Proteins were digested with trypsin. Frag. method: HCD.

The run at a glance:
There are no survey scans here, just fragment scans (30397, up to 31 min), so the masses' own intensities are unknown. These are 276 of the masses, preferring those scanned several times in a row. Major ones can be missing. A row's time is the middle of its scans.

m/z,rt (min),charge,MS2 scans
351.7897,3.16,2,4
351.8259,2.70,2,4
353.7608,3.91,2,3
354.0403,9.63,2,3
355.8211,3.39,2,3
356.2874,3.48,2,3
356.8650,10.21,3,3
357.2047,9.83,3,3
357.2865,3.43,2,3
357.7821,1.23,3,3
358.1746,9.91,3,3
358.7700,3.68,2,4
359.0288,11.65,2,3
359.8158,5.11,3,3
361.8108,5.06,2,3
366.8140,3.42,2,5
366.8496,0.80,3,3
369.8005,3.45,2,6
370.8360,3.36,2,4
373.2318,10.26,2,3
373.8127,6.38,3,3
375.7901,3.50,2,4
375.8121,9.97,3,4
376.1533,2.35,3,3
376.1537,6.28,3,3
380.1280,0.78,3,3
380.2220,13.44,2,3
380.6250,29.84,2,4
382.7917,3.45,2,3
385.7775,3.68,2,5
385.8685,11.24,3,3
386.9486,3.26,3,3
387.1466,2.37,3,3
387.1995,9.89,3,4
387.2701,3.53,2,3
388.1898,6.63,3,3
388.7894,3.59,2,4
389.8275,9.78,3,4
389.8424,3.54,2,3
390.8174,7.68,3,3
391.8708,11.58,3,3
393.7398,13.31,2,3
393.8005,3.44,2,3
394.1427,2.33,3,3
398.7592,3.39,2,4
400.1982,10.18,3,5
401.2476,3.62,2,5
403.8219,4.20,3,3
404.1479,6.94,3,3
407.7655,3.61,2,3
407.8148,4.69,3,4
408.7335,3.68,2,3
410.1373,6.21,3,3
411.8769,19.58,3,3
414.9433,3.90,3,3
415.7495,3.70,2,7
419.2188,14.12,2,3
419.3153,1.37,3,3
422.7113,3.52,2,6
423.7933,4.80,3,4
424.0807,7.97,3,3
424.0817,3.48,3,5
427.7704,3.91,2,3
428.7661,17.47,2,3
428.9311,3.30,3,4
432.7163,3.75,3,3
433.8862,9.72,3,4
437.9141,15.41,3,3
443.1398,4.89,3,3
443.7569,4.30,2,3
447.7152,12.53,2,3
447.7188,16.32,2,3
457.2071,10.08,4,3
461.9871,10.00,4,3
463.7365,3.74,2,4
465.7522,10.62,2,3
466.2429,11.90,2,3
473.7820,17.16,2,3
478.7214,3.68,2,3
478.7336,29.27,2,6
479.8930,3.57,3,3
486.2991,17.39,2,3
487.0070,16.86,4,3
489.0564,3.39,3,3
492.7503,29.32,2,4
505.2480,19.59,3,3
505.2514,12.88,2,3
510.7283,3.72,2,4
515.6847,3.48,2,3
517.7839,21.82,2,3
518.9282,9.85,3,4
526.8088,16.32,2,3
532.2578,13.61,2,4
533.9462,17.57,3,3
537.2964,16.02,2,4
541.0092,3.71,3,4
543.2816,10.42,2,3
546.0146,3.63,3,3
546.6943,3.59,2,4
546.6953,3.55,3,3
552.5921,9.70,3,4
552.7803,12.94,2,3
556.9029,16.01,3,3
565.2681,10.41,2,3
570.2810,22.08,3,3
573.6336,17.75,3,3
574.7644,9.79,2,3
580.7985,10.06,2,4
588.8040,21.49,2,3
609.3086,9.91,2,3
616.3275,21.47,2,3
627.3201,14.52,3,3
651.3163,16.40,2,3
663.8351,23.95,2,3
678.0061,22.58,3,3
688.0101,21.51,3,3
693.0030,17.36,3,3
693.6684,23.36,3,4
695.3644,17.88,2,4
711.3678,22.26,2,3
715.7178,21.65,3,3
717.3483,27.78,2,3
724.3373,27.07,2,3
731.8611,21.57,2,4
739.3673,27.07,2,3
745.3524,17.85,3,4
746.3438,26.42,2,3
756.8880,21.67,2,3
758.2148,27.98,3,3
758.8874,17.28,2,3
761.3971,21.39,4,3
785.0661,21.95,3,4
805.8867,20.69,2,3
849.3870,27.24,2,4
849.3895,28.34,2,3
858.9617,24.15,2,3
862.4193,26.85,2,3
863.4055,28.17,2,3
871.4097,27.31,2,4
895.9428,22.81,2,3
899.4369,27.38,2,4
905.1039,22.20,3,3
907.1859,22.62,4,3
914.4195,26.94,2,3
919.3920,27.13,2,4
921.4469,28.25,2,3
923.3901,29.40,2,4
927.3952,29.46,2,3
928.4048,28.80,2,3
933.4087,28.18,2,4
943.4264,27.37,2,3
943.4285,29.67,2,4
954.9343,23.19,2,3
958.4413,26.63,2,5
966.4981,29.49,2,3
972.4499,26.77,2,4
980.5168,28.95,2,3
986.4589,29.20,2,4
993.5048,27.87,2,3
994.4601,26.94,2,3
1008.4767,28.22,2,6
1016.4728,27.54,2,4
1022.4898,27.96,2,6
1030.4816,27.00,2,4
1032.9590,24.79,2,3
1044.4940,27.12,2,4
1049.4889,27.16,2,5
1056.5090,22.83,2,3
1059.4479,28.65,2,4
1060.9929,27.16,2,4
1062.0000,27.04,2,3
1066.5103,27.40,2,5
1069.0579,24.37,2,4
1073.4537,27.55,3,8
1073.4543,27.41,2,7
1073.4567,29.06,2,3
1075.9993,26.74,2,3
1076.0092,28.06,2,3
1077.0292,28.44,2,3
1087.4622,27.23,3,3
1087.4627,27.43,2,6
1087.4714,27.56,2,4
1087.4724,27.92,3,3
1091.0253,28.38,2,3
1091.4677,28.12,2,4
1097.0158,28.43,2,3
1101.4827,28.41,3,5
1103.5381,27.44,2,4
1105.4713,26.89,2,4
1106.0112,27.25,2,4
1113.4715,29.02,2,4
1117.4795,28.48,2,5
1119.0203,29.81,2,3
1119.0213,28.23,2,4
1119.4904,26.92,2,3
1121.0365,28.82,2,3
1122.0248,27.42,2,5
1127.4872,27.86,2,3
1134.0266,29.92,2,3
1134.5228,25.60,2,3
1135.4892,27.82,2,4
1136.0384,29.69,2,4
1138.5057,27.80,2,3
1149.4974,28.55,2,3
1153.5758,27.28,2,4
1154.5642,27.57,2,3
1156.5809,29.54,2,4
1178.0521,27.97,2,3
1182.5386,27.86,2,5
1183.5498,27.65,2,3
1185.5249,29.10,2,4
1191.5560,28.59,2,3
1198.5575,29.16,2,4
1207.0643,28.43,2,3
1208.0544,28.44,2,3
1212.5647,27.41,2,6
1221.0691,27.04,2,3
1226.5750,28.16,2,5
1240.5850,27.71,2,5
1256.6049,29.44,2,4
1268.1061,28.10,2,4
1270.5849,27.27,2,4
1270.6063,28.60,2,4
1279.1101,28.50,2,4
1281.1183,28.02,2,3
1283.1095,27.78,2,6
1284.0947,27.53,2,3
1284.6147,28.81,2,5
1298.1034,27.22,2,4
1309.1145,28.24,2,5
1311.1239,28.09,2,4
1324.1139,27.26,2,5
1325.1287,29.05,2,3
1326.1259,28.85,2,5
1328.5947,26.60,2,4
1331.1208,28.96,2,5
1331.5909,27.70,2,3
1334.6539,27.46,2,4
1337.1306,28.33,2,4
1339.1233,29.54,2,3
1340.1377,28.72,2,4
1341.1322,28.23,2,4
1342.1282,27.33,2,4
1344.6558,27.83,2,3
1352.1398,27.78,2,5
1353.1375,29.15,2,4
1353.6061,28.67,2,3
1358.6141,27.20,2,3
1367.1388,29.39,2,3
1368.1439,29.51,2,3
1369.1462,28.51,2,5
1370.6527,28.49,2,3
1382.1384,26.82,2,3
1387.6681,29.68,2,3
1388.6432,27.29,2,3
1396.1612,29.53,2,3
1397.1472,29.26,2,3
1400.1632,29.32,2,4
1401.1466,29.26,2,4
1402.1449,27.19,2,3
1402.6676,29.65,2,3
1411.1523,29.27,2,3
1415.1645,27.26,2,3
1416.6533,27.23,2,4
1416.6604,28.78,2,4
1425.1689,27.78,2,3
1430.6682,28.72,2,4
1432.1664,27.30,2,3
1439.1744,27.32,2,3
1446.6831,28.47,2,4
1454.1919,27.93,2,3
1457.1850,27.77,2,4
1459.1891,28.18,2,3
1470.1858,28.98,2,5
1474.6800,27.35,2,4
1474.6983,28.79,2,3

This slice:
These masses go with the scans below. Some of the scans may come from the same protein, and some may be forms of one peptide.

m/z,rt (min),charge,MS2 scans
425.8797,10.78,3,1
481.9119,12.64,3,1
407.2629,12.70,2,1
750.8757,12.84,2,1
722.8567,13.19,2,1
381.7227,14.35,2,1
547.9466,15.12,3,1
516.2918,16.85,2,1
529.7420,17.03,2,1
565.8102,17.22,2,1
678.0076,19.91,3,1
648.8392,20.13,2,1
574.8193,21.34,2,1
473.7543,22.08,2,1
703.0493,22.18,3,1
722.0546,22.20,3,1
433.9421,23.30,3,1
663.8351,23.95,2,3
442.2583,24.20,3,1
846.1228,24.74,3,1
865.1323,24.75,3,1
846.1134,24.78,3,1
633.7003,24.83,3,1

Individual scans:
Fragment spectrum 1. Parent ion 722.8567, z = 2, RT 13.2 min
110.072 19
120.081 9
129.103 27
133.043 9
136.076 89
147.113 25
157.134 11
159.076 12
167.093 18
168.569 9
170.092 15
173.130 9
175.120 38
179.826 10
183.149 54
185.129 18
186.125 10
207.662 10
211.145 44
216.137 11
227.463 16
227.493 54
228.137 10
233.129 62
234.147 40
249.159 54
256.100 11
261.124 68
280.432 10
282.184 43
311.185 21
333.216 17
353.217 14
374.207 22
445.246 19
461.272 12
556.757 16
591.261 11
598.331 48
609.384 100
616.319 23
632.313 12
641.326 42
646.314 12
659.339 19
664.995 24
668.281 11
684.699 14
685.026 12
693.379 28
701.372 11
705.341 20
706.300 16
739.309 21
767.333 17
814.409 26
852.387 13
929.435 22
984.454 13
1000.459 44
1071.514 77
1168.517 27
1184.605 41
Interpreted peaks: 110.072 is Imm-H, 129.103 is y1-H2O+, 136.076 is Imm-Y, 147.113 is y1+, 157.134 is int(LA-CO), 183.149 is int(PL-CO), 185.129 is int(LA), 211.145 is int(PL), 216.137 is y2-H2O+, 228.137 is int(QV), 233.129 is a2+, 234.147 is y2+, 261.124 is b2+, 282.184 is int(PLA), 333.216 is y3+, 353.217 is int(PLAA), 374.207 is b3+, 445.246 is b4+, 461.272 is y4+, 556.757 is b10++, 598.331 is y5+, 632.313 is y12-H2O++, 641.326 is y12++, 814.409 is y7+, 929.435 is y8+, 984.454 is b9+, 1000.459 is y9+, 1071.514 is y10+, 1184.605 is y11+
Candidate: YPLAADTN[+0.9840]HQVSK (prob. 95%)

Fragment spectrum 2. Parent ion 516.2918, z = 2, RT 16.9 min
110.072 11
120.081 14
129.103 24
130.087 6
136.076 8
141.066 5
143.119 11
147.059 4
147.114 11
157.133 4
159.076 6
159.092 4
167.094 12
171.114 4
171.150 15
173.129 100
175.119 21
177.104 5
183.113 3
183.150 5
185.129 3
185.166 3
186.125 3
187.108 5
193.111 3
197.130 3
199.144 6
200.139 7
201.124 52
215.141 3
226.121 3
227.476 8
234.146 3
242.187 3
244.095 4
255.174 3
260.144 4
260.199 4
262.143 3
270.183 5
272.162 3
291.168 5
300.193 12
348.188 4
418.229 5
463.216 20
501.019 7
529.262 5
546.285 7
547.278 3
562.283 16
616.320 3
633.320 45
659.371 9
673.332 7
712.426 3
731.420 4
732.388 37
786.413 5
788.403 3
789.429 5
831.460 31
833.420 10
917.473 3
Interpreted peaks: 129.103 is y1-H2O+, 130.087 is y1-NH3+, 143.119 is int(VA-CO), 147.114 is y1+, 171.114 is int(VA), 171.150 is int(VV-CO), 173.129 is a2+, 183.113 is b2-H2O+, 199.144 is int(VV), 201.124 is b2+, 234.146 is y2+, 270.183 is int(VVA), 291.168 is y3+, 300.193 is b3+, 463.216 is y4+, 562.283 is y5+, 633.320 is y6+, 732.388 is y7+, 831.460 is y8+
Candidate: SIVVAVD[+57.0215]GSK (prob. 75%)

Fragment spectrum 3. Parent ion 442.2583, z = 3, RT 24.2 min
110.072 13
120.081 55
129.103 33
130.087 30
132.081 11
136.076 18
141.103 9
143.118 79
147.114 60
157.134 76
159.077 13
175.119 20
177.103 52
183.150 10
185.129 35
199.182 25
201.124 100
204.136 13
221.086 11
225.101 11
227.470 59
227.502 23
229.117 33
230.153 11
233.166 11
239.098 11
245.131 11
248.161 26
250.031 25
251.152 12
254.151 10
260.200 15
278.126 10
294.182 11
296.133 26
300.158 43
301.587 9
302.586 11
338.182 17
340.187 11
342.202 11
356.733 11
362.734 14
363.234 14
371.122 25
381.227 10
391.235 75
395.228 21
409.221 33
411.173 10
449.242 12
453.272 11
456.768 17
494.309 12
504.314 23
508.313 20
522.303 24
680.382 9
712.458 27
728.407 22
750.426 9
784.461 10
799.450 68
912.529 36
Interpreted peaks: 110.072 is Imm-H, 120.081 is Imm-F, 129.103 is y1-H2O+, 130.087 is y1-NH3+, 147.114 is y1+, 157.134 is a2+, 185.129 is b2+, 294.182 is y2+, 300.158 is b3+, 338.182 is int(SHL), 342.202 is int(DII), 391.235 is y3+, 395.228 is b4-H2O+, 409.221 is int(IASH), 456.768 is y8++, 504.314 is y4+, 508.313 is b5-H2O+, 728.407 is y6+, 799.450 is y7+, 912.529 is y8+
Candidate: LADIIASHLPFK (prob. 99%)

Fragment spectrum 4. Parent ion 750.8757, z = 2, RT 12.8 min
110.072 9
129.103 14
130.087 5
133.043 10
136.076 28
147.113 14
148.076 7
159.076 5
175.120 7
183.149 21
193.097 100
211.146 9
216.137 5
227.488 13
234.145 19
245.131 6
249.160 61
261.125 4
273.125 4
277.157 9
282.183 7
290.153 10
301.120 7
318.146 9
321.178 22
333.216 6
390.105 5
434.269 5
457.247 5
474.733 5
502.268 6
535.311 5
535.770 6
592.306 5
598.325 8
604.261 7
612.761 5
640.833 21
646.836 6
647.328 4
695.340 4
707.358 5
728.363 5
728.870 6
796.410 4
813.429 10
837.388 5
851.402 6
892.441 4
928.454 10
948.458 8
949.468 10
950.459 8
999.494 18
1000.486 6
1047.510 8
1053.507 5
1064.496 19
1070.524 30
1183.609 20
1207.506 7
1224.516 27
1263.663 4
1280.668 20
Against scan 1, the neutral mass is about 56.04 Da heavier. Recurring here: scan 1's y1+, y2+, y3+ and y5+.
Interpreted peaks: 110.072 is Imm-H, 129.103 is y1-H2O+, 130.087 is y1-NH3+, 136.076 is Imm-Y, 147.113 is y1+, 183.149 is int(PL-CO), 193.097 is a1+, 211.146 is int(PL), 216.137 is y2-H2O+, 234.145 is y2+, 282.183 is int(PLA), 290.153 is a2+, 318.146 is b2+, 333.216 is y3+, 502.268 is b4+, 535.770 is y10++, 592.306 is y11++, 598.325 is y5+, 640.833 is y12++, 695.340 is y6-NH3+, 796.410 is y7-NH3+, 813.429 is y7+, 928.454 is y8+, 999.494 is y9+, 1053.507 is y10-NH3+, 1070.524 is y10+, 1183.609 is y11+, 1280.668 is y12+
Candidate: [+57.0215]-YPLAADTNHQVSK (prob. 85%)

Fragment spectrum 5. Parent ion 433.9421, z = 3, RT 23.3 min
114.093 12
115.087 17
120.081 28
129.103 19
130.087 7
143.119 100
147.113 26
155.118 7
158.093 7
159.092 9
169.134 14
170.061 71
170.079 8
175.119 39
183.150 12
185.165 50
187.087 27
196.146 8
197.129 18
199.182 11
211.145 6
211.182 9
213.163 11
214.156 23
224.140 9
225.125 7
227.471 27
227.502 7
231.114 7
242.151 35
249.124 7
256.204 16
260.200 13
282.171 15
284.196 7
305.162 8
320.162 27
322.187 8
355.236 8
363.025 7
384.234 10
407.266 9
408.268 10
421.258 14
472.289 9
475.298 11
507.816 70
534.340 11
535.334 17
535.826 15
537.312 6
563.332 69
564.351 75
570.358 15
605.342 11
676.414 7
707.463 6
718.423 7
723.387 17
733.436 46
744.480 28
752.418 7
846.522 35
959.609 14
Interpreted peaks: 129.103 is y1-H2O+, 130.087 is y1-NH3+, 147.113 is y1+, 185.165 is a2+, 213.163 is b2+, 225.125 is y3-NH3++, 282.171 is y4++, 284.196 is int(LLG), 355.236 is int(LQL), 535.826 is y9-NH3++, 563.332 is y4+, 676.414 is y5+, 733.436 is y6+, 846.522 is y7+, 959.609 is y8+
Candidate: VLQLLGLPYRK (prob. 99%)

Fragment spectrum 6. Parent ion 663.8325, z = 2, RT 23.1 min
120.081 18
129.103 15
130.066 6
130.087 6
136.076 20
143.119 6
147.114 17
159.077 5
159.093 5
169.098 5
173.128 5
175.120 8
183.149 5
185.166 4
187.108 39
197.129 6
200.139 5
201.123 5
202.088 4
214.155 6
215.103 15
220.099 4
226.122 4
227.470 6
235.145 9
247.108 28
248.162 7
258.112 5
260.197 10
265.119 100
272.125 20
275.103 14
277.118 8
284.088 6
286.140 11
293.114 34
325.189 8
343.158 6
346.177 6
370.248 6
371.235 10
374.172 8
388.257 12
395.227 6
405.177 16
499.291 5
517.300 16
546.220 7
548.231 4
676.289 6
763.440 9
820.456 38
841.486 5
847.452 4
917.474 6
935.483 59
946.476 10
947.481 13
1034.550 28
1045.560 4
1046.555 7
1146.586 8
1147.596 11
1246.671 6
Interpreted peaks: 120.081 is Imm-F, 129.103 is y1-H2O+, 130.087 is y1-NH3+, 136.076 is Imm-Y, 147.114 is y1+, 187.108 is int(VD-CO), 215.103 is int(VD), 260.197 is y2+, 265.119 is a2+, 272.125 is int(VDG), 275.103 is b2-H2O+, 277.118 is int(FE), 293.114 is b2+, 370.248 is y3-H2O+, 371.235 is y3-NH3+, 374.172 is b3-H2O+, 388.257 is y3+, 405.177 is int(FEQ), 499.291 is y4-H2O+, 517.300 is y4+, 546.220 is b5-H2O+, 763.440 is y6+, 820.456 is y7+, 917.474 is y8-H2O+, 935.483 is y8+, 1034.550 is y9+
Candidate: EYVDGVFEQLK (prob. 99%)

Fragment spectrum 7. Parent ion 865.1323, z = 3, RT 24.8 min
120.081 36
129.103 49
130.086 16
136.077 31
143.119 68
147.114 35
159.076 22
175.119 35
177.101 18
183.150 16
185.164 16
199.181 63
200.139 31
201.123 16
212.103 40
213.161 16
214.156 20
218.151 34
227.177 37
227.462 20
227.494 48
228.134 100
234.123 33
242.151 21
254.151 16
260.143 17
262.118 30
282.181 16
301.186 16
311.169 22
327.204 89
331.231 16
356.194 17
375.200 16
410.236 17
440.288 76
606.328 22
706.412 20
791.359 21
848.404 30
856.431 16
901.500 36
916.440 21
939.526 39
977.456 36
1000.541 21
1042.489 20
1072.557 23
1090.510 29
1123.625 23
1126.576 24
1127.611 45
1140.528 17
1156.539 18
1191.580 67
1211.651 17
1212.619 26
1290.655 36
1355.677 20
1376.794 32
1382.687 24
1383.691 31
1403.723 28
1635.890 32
Interpreted peaks: 130.086 is y1-NH3+, 136.077 is Imm-Y, 147.114 is y1+, 199.181 is a2+, 200.139 is y2-H2O+, 201.123 is y2-NH3+, 218.151 is y2+, 227.177 is b2+, 331.231 is y3+, 606.328 is y11++, 706.412 is b6+, 901.500 is y8+, 1000.541 is y9+, 1211.651 is y11+, 1382.687 is b12+, 1383.691 is b12+ isotope
Candidate: IIALTH[+57.0215]IGYNDNPNVDNDILLAK (prob. 30%) or IIALTHIGYND[+57.0215]NPNVDNDILLAK (prob. 5%)
Same sequence; the site is what is uncertain.

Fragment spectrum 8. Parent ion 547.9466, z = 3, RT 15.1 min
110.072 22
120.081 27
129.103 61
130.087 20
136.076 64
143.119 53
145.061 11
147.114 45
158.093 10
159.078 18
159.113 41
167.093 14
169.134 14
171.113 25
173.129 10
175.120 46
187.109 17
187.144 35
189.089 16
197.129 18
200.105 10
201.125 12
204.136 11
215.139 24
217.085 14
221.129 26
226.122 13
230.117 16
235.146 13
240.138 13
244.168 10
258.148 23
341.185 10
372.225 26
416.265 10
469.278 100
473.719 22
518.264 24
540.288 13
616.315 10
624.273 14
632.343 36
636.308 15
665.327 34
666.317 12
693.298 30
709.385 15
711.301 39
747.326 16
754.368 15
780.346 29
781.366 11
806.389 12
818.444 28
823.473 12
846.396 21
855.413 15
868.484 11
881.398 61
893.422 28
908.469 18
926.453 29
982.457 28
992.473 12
Interpreted peaks: 110.072 is Imm-H, 129.103 is y1-H2O+, 130.087 is y1-NH3+, 136.076 is Imm-Y, 147.114 is y1+, 235.146 is y4++, 258.148 is y2-NH3+, 372.225 is y3+, 469.278 is y4+, 624.273 is b7+, 632.343 is y5+, 693.298 is b8-H2O+, 711.301 is b8+, 806.389 is b9-H2O+, 818.444 is y7+, 893.422 is b10-H2O+, 992.473 is b11-H2O+
Candidate: AGVHSGDSISVYPPQK (prob. 90%)

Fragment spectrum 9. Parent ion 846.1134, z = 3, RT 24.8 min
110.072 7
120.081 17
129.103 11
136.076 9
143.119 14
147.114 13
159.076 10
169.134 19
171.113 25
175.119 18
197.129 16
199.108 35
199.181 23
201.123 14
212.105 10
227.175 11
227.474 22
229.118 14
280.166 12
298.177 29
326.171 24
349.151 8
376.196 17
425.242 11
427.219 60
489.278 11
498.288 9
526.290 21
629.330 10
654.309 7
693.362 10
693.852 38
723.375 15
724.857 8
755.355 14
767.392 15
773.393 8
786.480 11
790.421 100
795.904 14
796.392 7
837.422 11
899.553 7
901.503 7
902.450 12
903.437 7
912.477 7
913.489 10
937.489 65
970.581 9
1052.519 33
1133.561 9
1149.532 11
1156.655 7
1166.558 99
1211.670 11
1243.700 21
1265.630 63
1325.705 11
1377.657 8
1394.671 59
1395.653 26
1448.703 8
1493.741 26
Interpreted peaks: 110.072 is Imm-H, 129.103 is y1-H2O+, 136.076 is Imm-Y, 147.114 is y1+, 199.181 is a2+, 201.123 is y2-NH3+, 227.175 is b2+, 786.480 is y7+, 901.503 is y8+, 1211.670 is y11+, 1325.705 is b12+
Candidate: IIALTHIGYNDNPNVDNDILLAK (prob. 60%)

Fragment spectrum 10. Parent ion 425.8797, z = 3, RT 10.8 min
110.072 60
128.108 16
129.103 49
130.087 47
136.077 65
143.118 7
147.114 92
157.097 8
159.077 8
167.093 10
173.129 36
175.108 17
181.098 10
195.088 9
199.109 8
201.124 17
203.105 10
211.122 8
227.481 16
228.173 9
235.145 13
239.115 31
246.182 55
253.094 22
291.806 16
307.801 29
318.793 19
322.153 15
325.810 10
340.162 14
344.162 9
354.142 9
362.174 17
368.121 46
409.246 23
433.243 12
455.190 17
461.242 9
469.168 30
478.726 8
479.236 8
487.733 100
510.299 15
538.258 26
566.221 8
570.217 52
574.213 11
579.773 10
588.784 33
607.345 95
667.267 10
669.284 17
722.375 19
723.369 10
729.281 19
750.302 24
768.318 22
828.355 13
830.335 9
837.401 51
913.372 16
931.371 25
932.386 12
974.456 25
Interpreted peaks: 110.072 is Imm-H, 129.103 is y1-H2O+, 130.087 is y1-NH3+, 136.077 is Imm-Y, 147.114 is y1+, 173.129 is a2+, 175.108 is int(TT-CO), 181.098 is int(PT-H2O), 199.109 is int(PT), 201.124 is b2+, 203.105 is int(TT), 211.122 is int(TH-CO), 228.173 is y2-H2O+, 239.115 is int(TH), 246.182 is y2+, 253.094 is int(HD), 322.153 is int(TTH-H2O), 340.162 is int(TTH), 344.162 is int(PTY-H2O), 354.142 is int(THD), 362.174 is int(PTY), 368.121 is int(HDD), 409.246 is y3+, 455.190 is int(TTHD), 461.242 is int(PTYV), 469.168 is int(THDD), 478.726 is y8-H2O++, 487.733 is y8++, 510.299 is y4+, 538.258 is y9++, 579.773 is y10-H2O++, 588.784 is y10++, 607.345 is y5+, 669.284 is b6+, 722.375 is y6+, 837.401 is y7+, 974.456 is y8+
Candidate: VTTHDDPTYVK (prob. 99%)

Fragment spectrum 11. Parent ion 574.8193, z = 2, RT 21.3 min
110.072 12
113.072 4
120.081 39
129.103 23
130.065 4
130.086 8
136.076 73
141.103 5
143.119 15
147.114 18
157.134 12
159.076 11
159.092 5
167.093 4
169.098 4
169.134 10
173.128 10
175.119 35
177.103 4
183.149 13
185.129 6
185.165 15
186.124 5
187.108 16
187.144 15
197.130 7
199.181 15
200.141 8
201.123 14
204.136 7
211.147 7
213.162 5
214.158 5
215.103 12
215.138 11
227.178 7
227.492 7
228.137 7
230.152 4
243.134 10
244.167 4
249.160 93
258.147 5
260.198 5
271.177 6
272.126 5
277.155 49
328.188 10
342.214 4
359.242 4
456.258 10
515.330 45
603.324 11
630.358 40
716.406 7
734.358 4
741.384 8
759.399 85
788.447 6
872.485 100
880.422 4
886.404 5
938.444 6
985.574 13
Interpreted peaks: 136.076 is Imm-Y, 157.134 is int(AI-CO), 175.119 is y1+, 185.129 is int(AI), 199.181 is int(LI-CO), 215.138 is int(IE-CO), 227.178 is int(LI), 228.137 is int(GVA), 243.134 is int(IE), 249.160 is a2+, 271.177 is y2-NH3+, 272.126 is int(N[+0.9840]GV), 277.155 is b2+, 342.214 is y3-NH3+, 359.242 is y3+, 515.330 is y5+, 630.358 is y6+, 741.384 is y7-H2O+, 759.399 is y7+, 872.485 is y8+, 985.574 is y9+
Candidate: YLIEN[+0.9840]GVAIR (prob. 99%)

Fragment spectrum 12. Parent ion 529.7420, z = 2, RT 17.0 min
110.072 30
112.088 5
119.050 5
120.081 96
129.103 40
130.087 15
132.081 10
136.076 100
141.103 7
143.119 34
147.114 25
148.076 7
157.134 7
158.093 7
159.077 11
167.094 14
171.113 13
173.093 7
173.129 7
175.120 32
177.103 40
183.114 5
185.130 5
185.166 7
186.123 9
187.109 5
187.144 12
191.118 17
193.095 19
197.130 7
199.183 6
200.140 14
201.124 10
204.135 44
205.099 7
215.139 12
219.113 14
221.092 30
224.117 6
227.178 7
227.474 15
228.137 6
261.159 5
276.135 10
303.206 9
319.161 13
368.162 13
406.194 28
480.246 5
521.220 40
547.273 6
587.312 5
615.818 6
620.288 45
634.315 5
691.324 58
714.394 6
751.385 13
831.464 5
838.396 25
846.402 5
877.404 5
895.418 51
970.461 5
Interpreted peaks: 120.081 is Imm-F, 129.103 is y1-H2O+, 130.087 is y1-NH3+, 136.076 is Imm-Y, 143.119 is int(AV-CO), 147.114 is y1+, 171.113 is int(AV), 177.103 is int(GF-CO), 186.123 is y2-H2O+, 187.109 is y2-NH3+, 191.118 is int(FA-CO), 193.095 is a2+, 204.135 is y2+, 205.099 is int(GF), 219.113 is int(FA), 221.092 is b2+, 276.135 is int(GFA), 319.161 is y3+, 368.162 is b3+, 406.194 is y4+, 521.220 is y5+, 620.288 is y6+, 691.324 is y7+, 838.396 is y8+, 877.404 is y9-H2O+, 895.418 is y9+
Candidate: YGFAVDSDGK (prob. 99%)

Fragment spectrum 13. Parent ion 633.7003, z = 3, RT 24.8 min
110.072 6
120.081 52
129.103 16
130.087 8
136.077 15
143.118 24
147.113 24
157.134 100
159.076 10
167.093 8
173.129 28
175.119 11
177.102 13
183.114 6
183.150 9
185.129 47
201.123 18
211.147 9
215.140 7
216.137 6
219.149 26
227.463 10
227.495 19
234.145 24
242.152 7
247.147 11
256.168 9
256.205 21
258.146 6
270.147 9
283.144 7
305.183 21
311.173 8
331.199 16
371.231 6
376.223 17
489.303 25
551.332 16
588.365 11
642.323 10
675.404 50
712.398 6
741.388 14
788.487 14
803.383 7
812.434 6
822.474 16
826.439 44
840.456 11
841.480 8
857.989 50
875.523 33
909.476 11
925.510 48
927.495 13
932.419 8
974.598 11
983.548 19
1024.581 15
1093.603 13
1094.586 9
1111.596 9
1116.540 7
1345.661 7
Interpreted peaks: 129.103 is y1-H2O+, 130.087 is y1-NH3+, 147.113 is y1+, 157.134 is a2+, 159.076 is int(AS), 173.129 is int(SL-CO), 183.114 is int(SL-H2O), 185.129 is b2+, 201.123 is int(SL), 216.137 is y2-H2O+, 234.145 is y2+, 242.152 is int(AAV), 256.168 is b3+, 305.183 is y3+, 371.231 is int(SVLA), 376.223 is y4+, 489.303 is y5+, 588.365 is y6+, 675.404 is y7+, 788.487 is y8+, 822.474 is y16++, 826.439 is b8+, 857.989 is y17++, 875.523 is y9+, 925.510 is b9+, 974.598 is y10+, 1024.581 is b10+, 1093.603 is b11-H2O+, 1094.586 is b11-NH3+, 1111.596 is b11+
Candidate: AIAAVRDEVVSLSVLAASK (prob. 99%)

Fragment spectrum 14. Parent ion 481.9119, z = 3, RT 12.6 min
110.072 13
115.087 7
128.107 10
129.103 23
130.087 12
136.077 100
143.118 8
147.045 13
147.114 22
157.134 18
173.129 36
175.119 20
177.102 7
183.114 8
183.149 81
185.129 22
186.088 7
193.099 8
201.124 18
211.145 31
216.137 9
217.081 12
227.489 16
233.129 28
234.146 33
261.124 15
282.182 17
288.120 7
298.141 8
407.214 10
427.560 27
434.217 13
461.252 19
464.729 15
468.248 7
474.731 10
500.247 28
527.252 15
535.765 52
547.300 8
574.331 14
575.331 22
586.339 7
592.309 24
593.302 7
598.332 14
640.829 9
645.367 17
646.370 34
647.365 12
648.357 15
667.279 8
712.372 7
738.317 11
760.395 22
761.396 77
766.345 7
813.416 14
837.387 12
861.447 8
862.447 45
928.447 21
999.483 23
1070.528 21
Relative to scan 4, this peptide measures about 57.02 Da lighter. Shared peaks include that scan's y5+, y7+, y8+, y9+, y10+, y10++, y11++ and y12++. Shifted by that mass: scan 4's b2+ to 261.124.
Interpreted peaks: 110.072 is Imm-H, 129.103 is y1-H2O+, 130.087 is y1-NH3+, 136.077 is Imm-Y, 147.114 is y1+, 216.137 is y2-H2O+, 233.129 is a2+, 234.146 is y2+, 261.124 is b2+, 282.182 is int(PLA), 288.120 is int(ADT), 407.214 is y7++, 427.560 is y12+++, 464.729 is y8++, 468.248 is int(PLAAD), 500.247 is y9++, 527.252 is y10-NH3++, 535.765 is y10++, 592.309 is y11++, 598.332 is y5+, 640.829 is y12++, 712.372 is y6+, 813.416 is y7+, 928.447 is y8+, 999.483 is y9+, 1070.528 is y10+
Candidate: YPLAADTNHQVSK (prob. 99%)

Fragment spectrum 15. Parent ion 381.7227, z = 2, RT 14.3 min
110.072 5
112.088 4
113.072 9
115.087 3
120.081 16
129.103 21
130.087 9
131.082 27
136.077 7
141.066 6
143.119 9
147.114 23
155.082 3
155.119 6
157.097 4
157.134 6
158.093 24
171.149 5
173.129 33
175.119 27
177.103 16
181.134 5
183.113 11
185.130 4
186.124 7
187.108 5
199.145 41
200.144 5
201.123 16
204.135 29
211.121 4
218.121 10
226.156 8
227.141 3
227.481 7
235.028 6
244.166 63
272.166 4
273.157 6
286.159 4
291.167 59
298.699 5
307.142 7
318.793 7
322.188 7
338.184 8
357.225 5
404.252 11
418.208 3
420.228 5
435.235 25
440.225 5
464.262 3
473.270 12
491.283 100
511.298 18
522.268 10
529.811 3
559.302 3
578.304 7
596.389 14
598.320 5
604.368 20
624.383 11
Interpreted peaks: 129.103 is y1-H2O+, 130.087 is y1-NH3+, 131.082 is a1+, 147.114 is y1+, 173.129 is int(IS-CO), 183.113 is int(IS-H2O), 186.124 is y2-H2O+, 187.108 is y2-NH3+, 201.123 is int(IS), 204.135 is y2+, 244.166 is a2+, 273.157 is y3-H2O+, 291.167 is y3+, 404.252 is y4+, 473.270 is y5-H2O+, 491.283 is y5+, 598.320 is b6-H2O+, 604.368 is y6+
Candidate: [+57.0215]-TISLSGK (prob. 85%)

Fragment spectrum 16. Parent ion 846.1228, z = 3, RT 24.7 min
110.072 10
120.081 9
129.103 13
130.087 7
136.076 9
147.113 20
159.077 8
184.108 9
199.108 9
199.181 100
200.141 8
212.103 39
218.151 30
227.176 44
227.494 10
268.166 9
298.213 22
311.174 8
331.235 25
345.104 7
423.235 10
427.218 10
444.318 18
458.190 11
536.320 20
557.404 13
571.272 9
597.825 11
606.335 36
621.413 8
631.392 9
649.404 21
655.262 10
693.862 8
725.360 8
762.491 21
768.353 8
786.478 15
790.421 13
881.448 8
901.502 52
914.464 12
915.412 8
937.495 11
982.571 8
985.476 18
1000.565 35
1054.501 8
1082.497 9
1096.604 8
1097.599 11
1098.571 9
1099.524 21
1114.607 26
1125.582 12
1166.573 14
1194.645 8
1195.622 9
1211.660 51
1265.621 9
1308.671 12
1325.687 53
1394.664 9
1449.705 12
Interpreted peaks: 110.072 is Imm-H, 129.103 is y1-H2O+, 130.087 is y1-NH3+, 136.076 is Imm-Y, 147.113 is y1+, 184.108 is int(NP-CO), 199.181 is a2+, 200.141 is y2-H2O+, 212.103 is int(NP), 218.151 is y2+, 227.176 is b2+, 298.213 is b3+, 311.174 is int(PNV), 331.235 is y3+, 345.104 is int(DND), 423.235 is int(ALTH), 444.318 is y4+, 458.190 is int(DNDI), 557.404 is y5+, 597.825 is y11-NH3++, 621.413 is a6+, 631.392 is b6-H2O+, 649.404 is b6+, 762.491 is b7+, 786.478 is y7+, 901.502 is y8+, 982.571 is b9+, 1000.565 is y9+, 1096.604 is b10+, 1097.599 is y10-NH3+, 1114.607 is y10+, 1194.645 is y11-NH3+, 1195.622 is b22++, 1308.671 is b12-NH3+, 1325.687 is b12+
Candidate: IIALTHIGYNDNPNVDNDILLAK (prob. 98%)
Likely also present: TPVEVNDFPGFISNR, 2+, precursor 846.41. Ions: 199.108 is b2+, 427.218 is b4+, 790.421 is y7+, 937.495 is y8+, 1394.664 is y12+

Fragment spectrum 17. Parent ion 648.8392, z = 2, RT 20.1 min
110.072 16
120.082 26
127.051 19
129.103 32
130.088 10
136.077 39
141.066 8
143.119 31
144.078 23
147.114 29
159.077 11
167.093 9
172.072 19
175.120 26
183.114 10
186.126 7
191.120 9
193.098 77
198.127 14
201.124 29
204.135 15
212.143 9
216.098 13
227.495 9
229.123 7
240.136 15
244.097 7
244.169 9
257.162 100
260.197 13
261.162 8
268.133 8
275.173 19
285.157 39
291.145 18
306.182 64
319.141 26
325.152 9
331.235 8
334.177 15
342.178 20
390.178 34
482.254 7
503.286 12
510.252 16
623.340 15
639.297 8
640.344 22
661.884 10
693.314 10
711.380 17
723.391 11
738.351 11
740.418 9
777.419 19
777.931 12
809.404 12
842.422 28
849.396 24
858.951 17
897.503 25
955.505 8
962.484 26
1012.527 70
Interpreted peaks: 110.072 is Imm-H, 129.103 is y1-H2O+, 130.088 is y1-NH3+, 144.078 is a1+, 147.114 is y1+, 172.072 is b1+, 186.126 is y2-H2O+, 204.135 is y2+, 257.162 is a2+, 268.133 is b2-NH3+, 275.173 is y3+, 285.157 is b2+, 325.152 is b3-NH3+, 342.178 is b3+, 503.286 is y5+, 640.344 is y6+, 711.380 is y7+, 842.422 is y8+, 955.505 is y9+, 1012.527 is y10+
Candidate: [+57.0215]-NIGIMAHIDAGK (prob. 85%)

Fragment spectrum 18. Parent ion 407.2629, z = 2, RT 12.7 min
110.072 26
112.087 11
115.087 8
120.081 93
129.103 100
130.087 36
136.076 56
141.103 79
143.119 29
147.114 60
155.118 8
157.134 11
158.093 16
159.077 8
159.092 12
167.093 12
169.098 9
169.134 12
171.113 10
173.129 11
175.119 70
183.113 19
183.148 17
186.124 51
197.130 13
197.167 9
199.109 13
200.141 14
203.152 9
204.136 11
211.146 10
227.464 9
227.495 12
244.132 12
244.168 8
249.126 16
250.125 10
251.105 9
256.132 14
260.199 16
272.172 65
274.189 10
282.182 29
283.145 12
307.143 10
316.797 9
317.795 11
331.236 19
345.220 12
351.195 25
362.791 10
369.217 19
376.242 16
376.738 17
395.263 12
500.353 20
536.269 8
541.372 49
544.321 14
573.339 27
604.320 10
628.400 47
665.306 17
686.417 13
Interpreted peaks: 129.103 is y1-H2O+, 130.087 is y1-NH3+, 147.114 is y1+, 186.124 is b1+, 256.132 is b2-NH3+, 260.199 is y2+, 282.182 is int(PIA), 331.236 is y3+, 369.217 is int(SPIA), 541.372 is y5+, 628.400 is y6+
Candidate: [+57.0215]-KSPIALK (prob. 85%)

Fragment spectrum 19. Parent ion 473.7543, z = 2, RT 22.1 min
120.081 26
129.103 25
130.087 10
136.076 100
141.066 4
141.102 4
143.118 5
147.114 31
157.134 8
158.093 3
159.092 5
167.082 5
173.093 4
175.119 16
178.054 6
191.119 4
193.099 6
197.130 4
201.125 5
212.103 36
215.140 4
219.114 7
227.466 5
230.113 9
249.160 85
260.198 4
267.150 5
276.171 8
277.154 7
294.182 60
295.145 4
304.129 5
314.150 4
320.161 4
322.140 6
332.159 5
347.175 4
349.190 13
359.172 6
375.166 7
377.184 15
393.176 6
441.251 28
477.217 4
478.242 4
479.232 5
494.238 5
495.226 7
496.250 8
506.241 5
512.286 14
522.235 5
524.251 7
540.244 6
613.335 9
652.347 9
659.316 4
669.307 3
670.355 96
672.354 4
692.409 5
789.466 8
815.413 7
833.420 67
Interpreted peaks: 120.081 is Imm-F, 129.103 is y1-H2O+, 130.087 is y1-NH3+, 136.076 is Imm-Y, 147.114 is y1+, 173.093 is int(TA), 191.119 is int(AF-CO), 212.103 is int(GTA-H2O), 219.114 is int(AF), 230.113 is int(GTA), 249.160 is a2+, 267.150 is int(FF-CO), 276.171 is y2-H2O+, 277.154 is b2+, 294.182 is y2+, 295.145 is int(FF), 304.129 is int(YGT-H2O), 320.161 is int(TAF), 322.140 is int(YGT), 377.184 is int(GTAF), 393.176 is int(YGTA), 441.251 is y3+, 512.286 is y4+, 613.335 is y5+, 652.347 is y6-H2O+, 670.355 is y6+, 815.413 is y7-H2O+, 833.420 is y7+
Candidate: IYGTAFFK (prob. 99%)

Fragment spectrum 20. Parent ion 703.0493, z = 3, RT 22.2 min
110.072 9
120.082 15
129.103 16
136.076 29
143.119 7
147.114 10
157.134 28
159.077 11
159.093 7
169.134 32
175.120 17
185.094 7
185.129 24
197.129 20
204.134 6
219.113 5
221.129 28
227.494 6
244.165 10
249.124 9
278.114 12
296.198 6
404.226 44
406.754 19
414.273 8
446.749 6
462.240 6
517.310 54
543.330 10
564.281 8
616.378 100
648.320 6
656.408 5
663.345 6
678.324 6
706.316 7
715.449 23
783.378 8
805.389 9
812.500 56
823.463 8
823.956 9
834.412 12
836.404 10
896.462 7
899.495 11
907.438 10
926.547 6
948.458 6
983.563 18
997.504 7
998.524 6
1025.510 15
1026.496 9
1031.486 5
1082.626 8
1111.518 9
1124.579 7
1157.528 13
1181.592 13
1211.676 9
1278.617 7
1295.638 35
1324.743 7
Interpreted peaks: 110.072 is Imm-H, 136.076 is Imm-Y, 157.134 is a2+, 169.134 is int(PV-CO), 175.120 is y1+, 185.094 is int(PS), 185.129 is b2+, 197.129 is int(PV), 278.114 is int(YN), 296.198 is int(PVV), 404.226 is y4+, 406.754 is y8++, 462.240 is b4+, 517.310 is y5+, 564.281 is int(PSHLE), 616.378 is y6+, 648.320 is b12++, 663.345 is int(PSHLEV), 715.449 is y7+, 783.378 is b7+, 812.500 is y8+, 823.463 is y16++, 896.462 is b8+, 926.547 is y9+, 983.563 is y10+, 1025.510 is b9+, 1082.626 is y11+, 1124.579 is b10+, 1181.592 is b11+, 1211.676 is y12+, 1278.617 is b12-NH3+, 1295.638 is b12+
Candidate: LAYNPSHLEVGNPVVLGATR (prob. 99%)

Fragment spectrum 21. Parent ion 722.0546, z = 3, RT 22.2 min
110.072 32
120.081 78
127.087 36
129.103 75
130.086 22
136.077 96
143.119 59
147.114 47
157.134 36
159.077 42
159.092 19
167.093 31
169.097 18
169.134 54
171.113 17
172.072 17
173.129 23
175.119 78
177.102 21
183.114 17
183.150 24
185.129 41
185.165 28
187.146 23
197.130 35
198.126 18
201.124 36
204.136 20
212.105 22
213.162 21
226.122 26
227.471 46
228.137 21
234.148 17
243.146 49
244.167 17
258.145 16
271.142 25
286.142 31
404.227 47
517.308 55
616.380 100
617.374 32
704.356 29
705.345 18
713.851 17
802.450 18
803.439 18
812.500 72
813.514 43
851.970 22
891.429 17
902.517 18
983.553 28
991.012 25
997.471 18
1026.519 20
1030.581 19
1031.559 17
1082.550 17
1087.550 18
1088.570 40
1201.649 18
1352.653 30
Interpreted peaks: 110.072 is Imm-H, 136.077 is Imm-Y, 157.134 is a2+, 175.119 is y1+, 185.129 is b2+, 271.142 is int(VGN), 286.142 is int(EVG), 404.227 is y4+, 517.308 is y5+, 616.380 is y6+, 803.439 is y15++, 812.500 is y8+, 851.970 is y16++, 983.553 is y10+, 1352.653 is b12+
Candidate: LAYNPSH[+57.0215]LEVGNPVVLGATR (prob. 25%) or LAYNPSHLE[+57.0215]VGNPVVLGATR (prob. 15%)
Same sequence; the site is what is uncertain.

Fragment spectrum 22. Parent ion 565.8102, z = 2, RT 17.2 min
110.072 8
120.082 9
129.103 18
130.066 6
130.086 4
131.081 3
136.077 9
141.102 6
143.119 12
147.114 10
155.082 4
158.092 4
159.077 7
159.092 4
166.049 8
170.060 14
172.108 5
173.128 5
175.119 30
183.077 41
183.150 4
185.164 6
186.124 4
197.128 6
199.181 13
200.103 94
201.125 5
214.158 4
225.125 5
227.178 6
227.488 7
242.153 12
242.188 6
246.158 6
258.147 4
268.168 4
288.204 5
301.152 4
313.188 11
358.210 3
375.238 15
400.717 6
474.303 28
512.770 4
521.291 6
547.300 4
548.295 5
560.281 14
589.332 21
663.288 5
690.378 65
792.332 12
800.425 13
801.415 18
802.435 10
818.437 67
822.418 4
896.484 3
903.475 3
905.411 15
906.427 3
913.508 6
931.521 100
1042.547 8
Interpreted peaks: 158.092 is y1-NH3+, 172.108 is a2+, 173.128 is int(SL-CO), 175.119 is y1+, 183.077 is b2-NH3+, 200.103 is b2+, 201.125 is int(SL), 242.153 is int(QL), 288.204 is y2+, 313.188 is b3+, 358.210 is y3-NH3+, 375.238 is y3+, 400.717 is y7-H2O++, 474.303 is y4+, 521.291 is y9-H2O++, 589.332 is y5+, 690.378 is y6+, 800.425 is y7-H2O+, 801.415 is y7-NH3+, 818.437 is y7+, 913.508 is y8-H2O+, 931.521 is y8+, 1042.547 is y9-NH3+
Candidate: AQLQTDVSLR (prob. 99%)

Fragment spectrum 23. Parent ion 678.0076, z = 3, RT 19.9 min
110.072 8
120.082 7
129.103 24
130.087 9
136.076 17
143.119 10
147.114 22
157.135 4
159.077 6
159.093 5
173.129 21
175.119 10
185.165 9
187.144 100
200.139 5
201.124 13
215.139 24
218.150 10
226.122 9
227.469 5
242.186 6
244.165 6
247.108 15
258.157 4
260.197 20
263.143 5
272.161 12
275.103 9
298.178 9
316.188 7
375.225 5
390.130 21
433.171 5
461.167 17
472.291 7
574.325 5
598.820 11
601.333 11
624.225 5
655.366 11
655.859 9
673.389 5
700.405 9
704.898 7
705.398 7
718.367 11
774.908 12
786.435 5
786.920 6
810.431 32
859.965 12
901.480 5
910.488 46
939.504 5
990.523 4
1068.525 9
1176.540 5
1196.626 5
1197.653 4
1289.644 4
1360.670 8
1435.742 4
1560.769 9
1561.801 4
Interpreted peaks: 110.072 is Imm-H, 129.103 is y1-H2O+, 130.087 is y1-NH3+, 136.076 is Imm-Y, 147.114 is y1+, 200.139 is y2-H2O+, 201.124 is y2-NH3+, 218.150 is y2+, 247.108 is a2+, 275.103 is b2+, 390.130 is b3+, 433.171 is a4+, 461.167 is b4+, 574.325 is y5+, 598.820 is y10++, 624.225 is b5+, 655.366 is y11++, 673.389 is y6+, 704.898 is y12++, 705.398 is y12++ isotope, 786.435 is y13++, 810.431 is y7+, 939.504 is y8+, 1068.525 is y9+, 1196.626 is y10+
Candidate: [-17.0265]-QYDAYVIKEEHVNELAK (prob. 99%)

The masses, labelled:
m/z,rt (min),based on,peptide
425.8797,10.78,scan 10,VTTHDDPTYVK
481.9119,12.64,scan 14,YPLAADTNHQVSK
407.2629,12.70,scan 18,[+57.0215]-KSPIALK
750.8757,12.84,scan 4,[+57.0215]-YPLAADTNHQVSK
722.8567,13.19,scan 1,YPLAADTN[+0.9840]HQVSK
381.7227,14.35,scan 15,[+57.0215]-TISLSGK
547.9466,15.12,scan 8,AGVHSGDSISVYPPQK
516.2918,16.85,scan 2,SIVVAVD[+57.0215]GSK (uncertain)
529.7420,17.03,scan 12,YGFAVDSDGK
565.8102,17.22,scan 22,AQLQTDVSLR
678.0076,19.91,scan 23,[-17.0265]-QYDAYVIKEEHVNELAK
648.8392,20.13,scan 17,[+57.0215]-NIGIMAHIDAGK
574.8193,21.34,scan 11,YLIEN[+0.9840]GVAIR
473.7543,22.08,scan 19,IYGTAFFK
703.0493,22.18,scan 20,LAYNPSHLEVGNPVVLGATR
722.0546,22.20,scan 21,LAYNPSH[+57.0215]LEVGNPVVLGATR (only a guess)
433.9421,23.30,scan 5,VLQLLGLPYRK
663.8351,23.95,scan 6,EYVDGVFEQLK
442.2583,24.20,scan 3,LADIIASHLPFK
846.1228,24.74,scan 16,IIALTHIGYNDNPNVDNDILLAK
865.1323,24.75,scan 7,IIALTH[+57.0215]IGYNDNPNVDNDILLAK (only a guess)
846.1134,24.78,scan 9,IIALTHIGYNDNPNVDNDILLAK (uncertain)
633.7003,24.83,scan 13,AIAAVRDEVVSLSVLAASK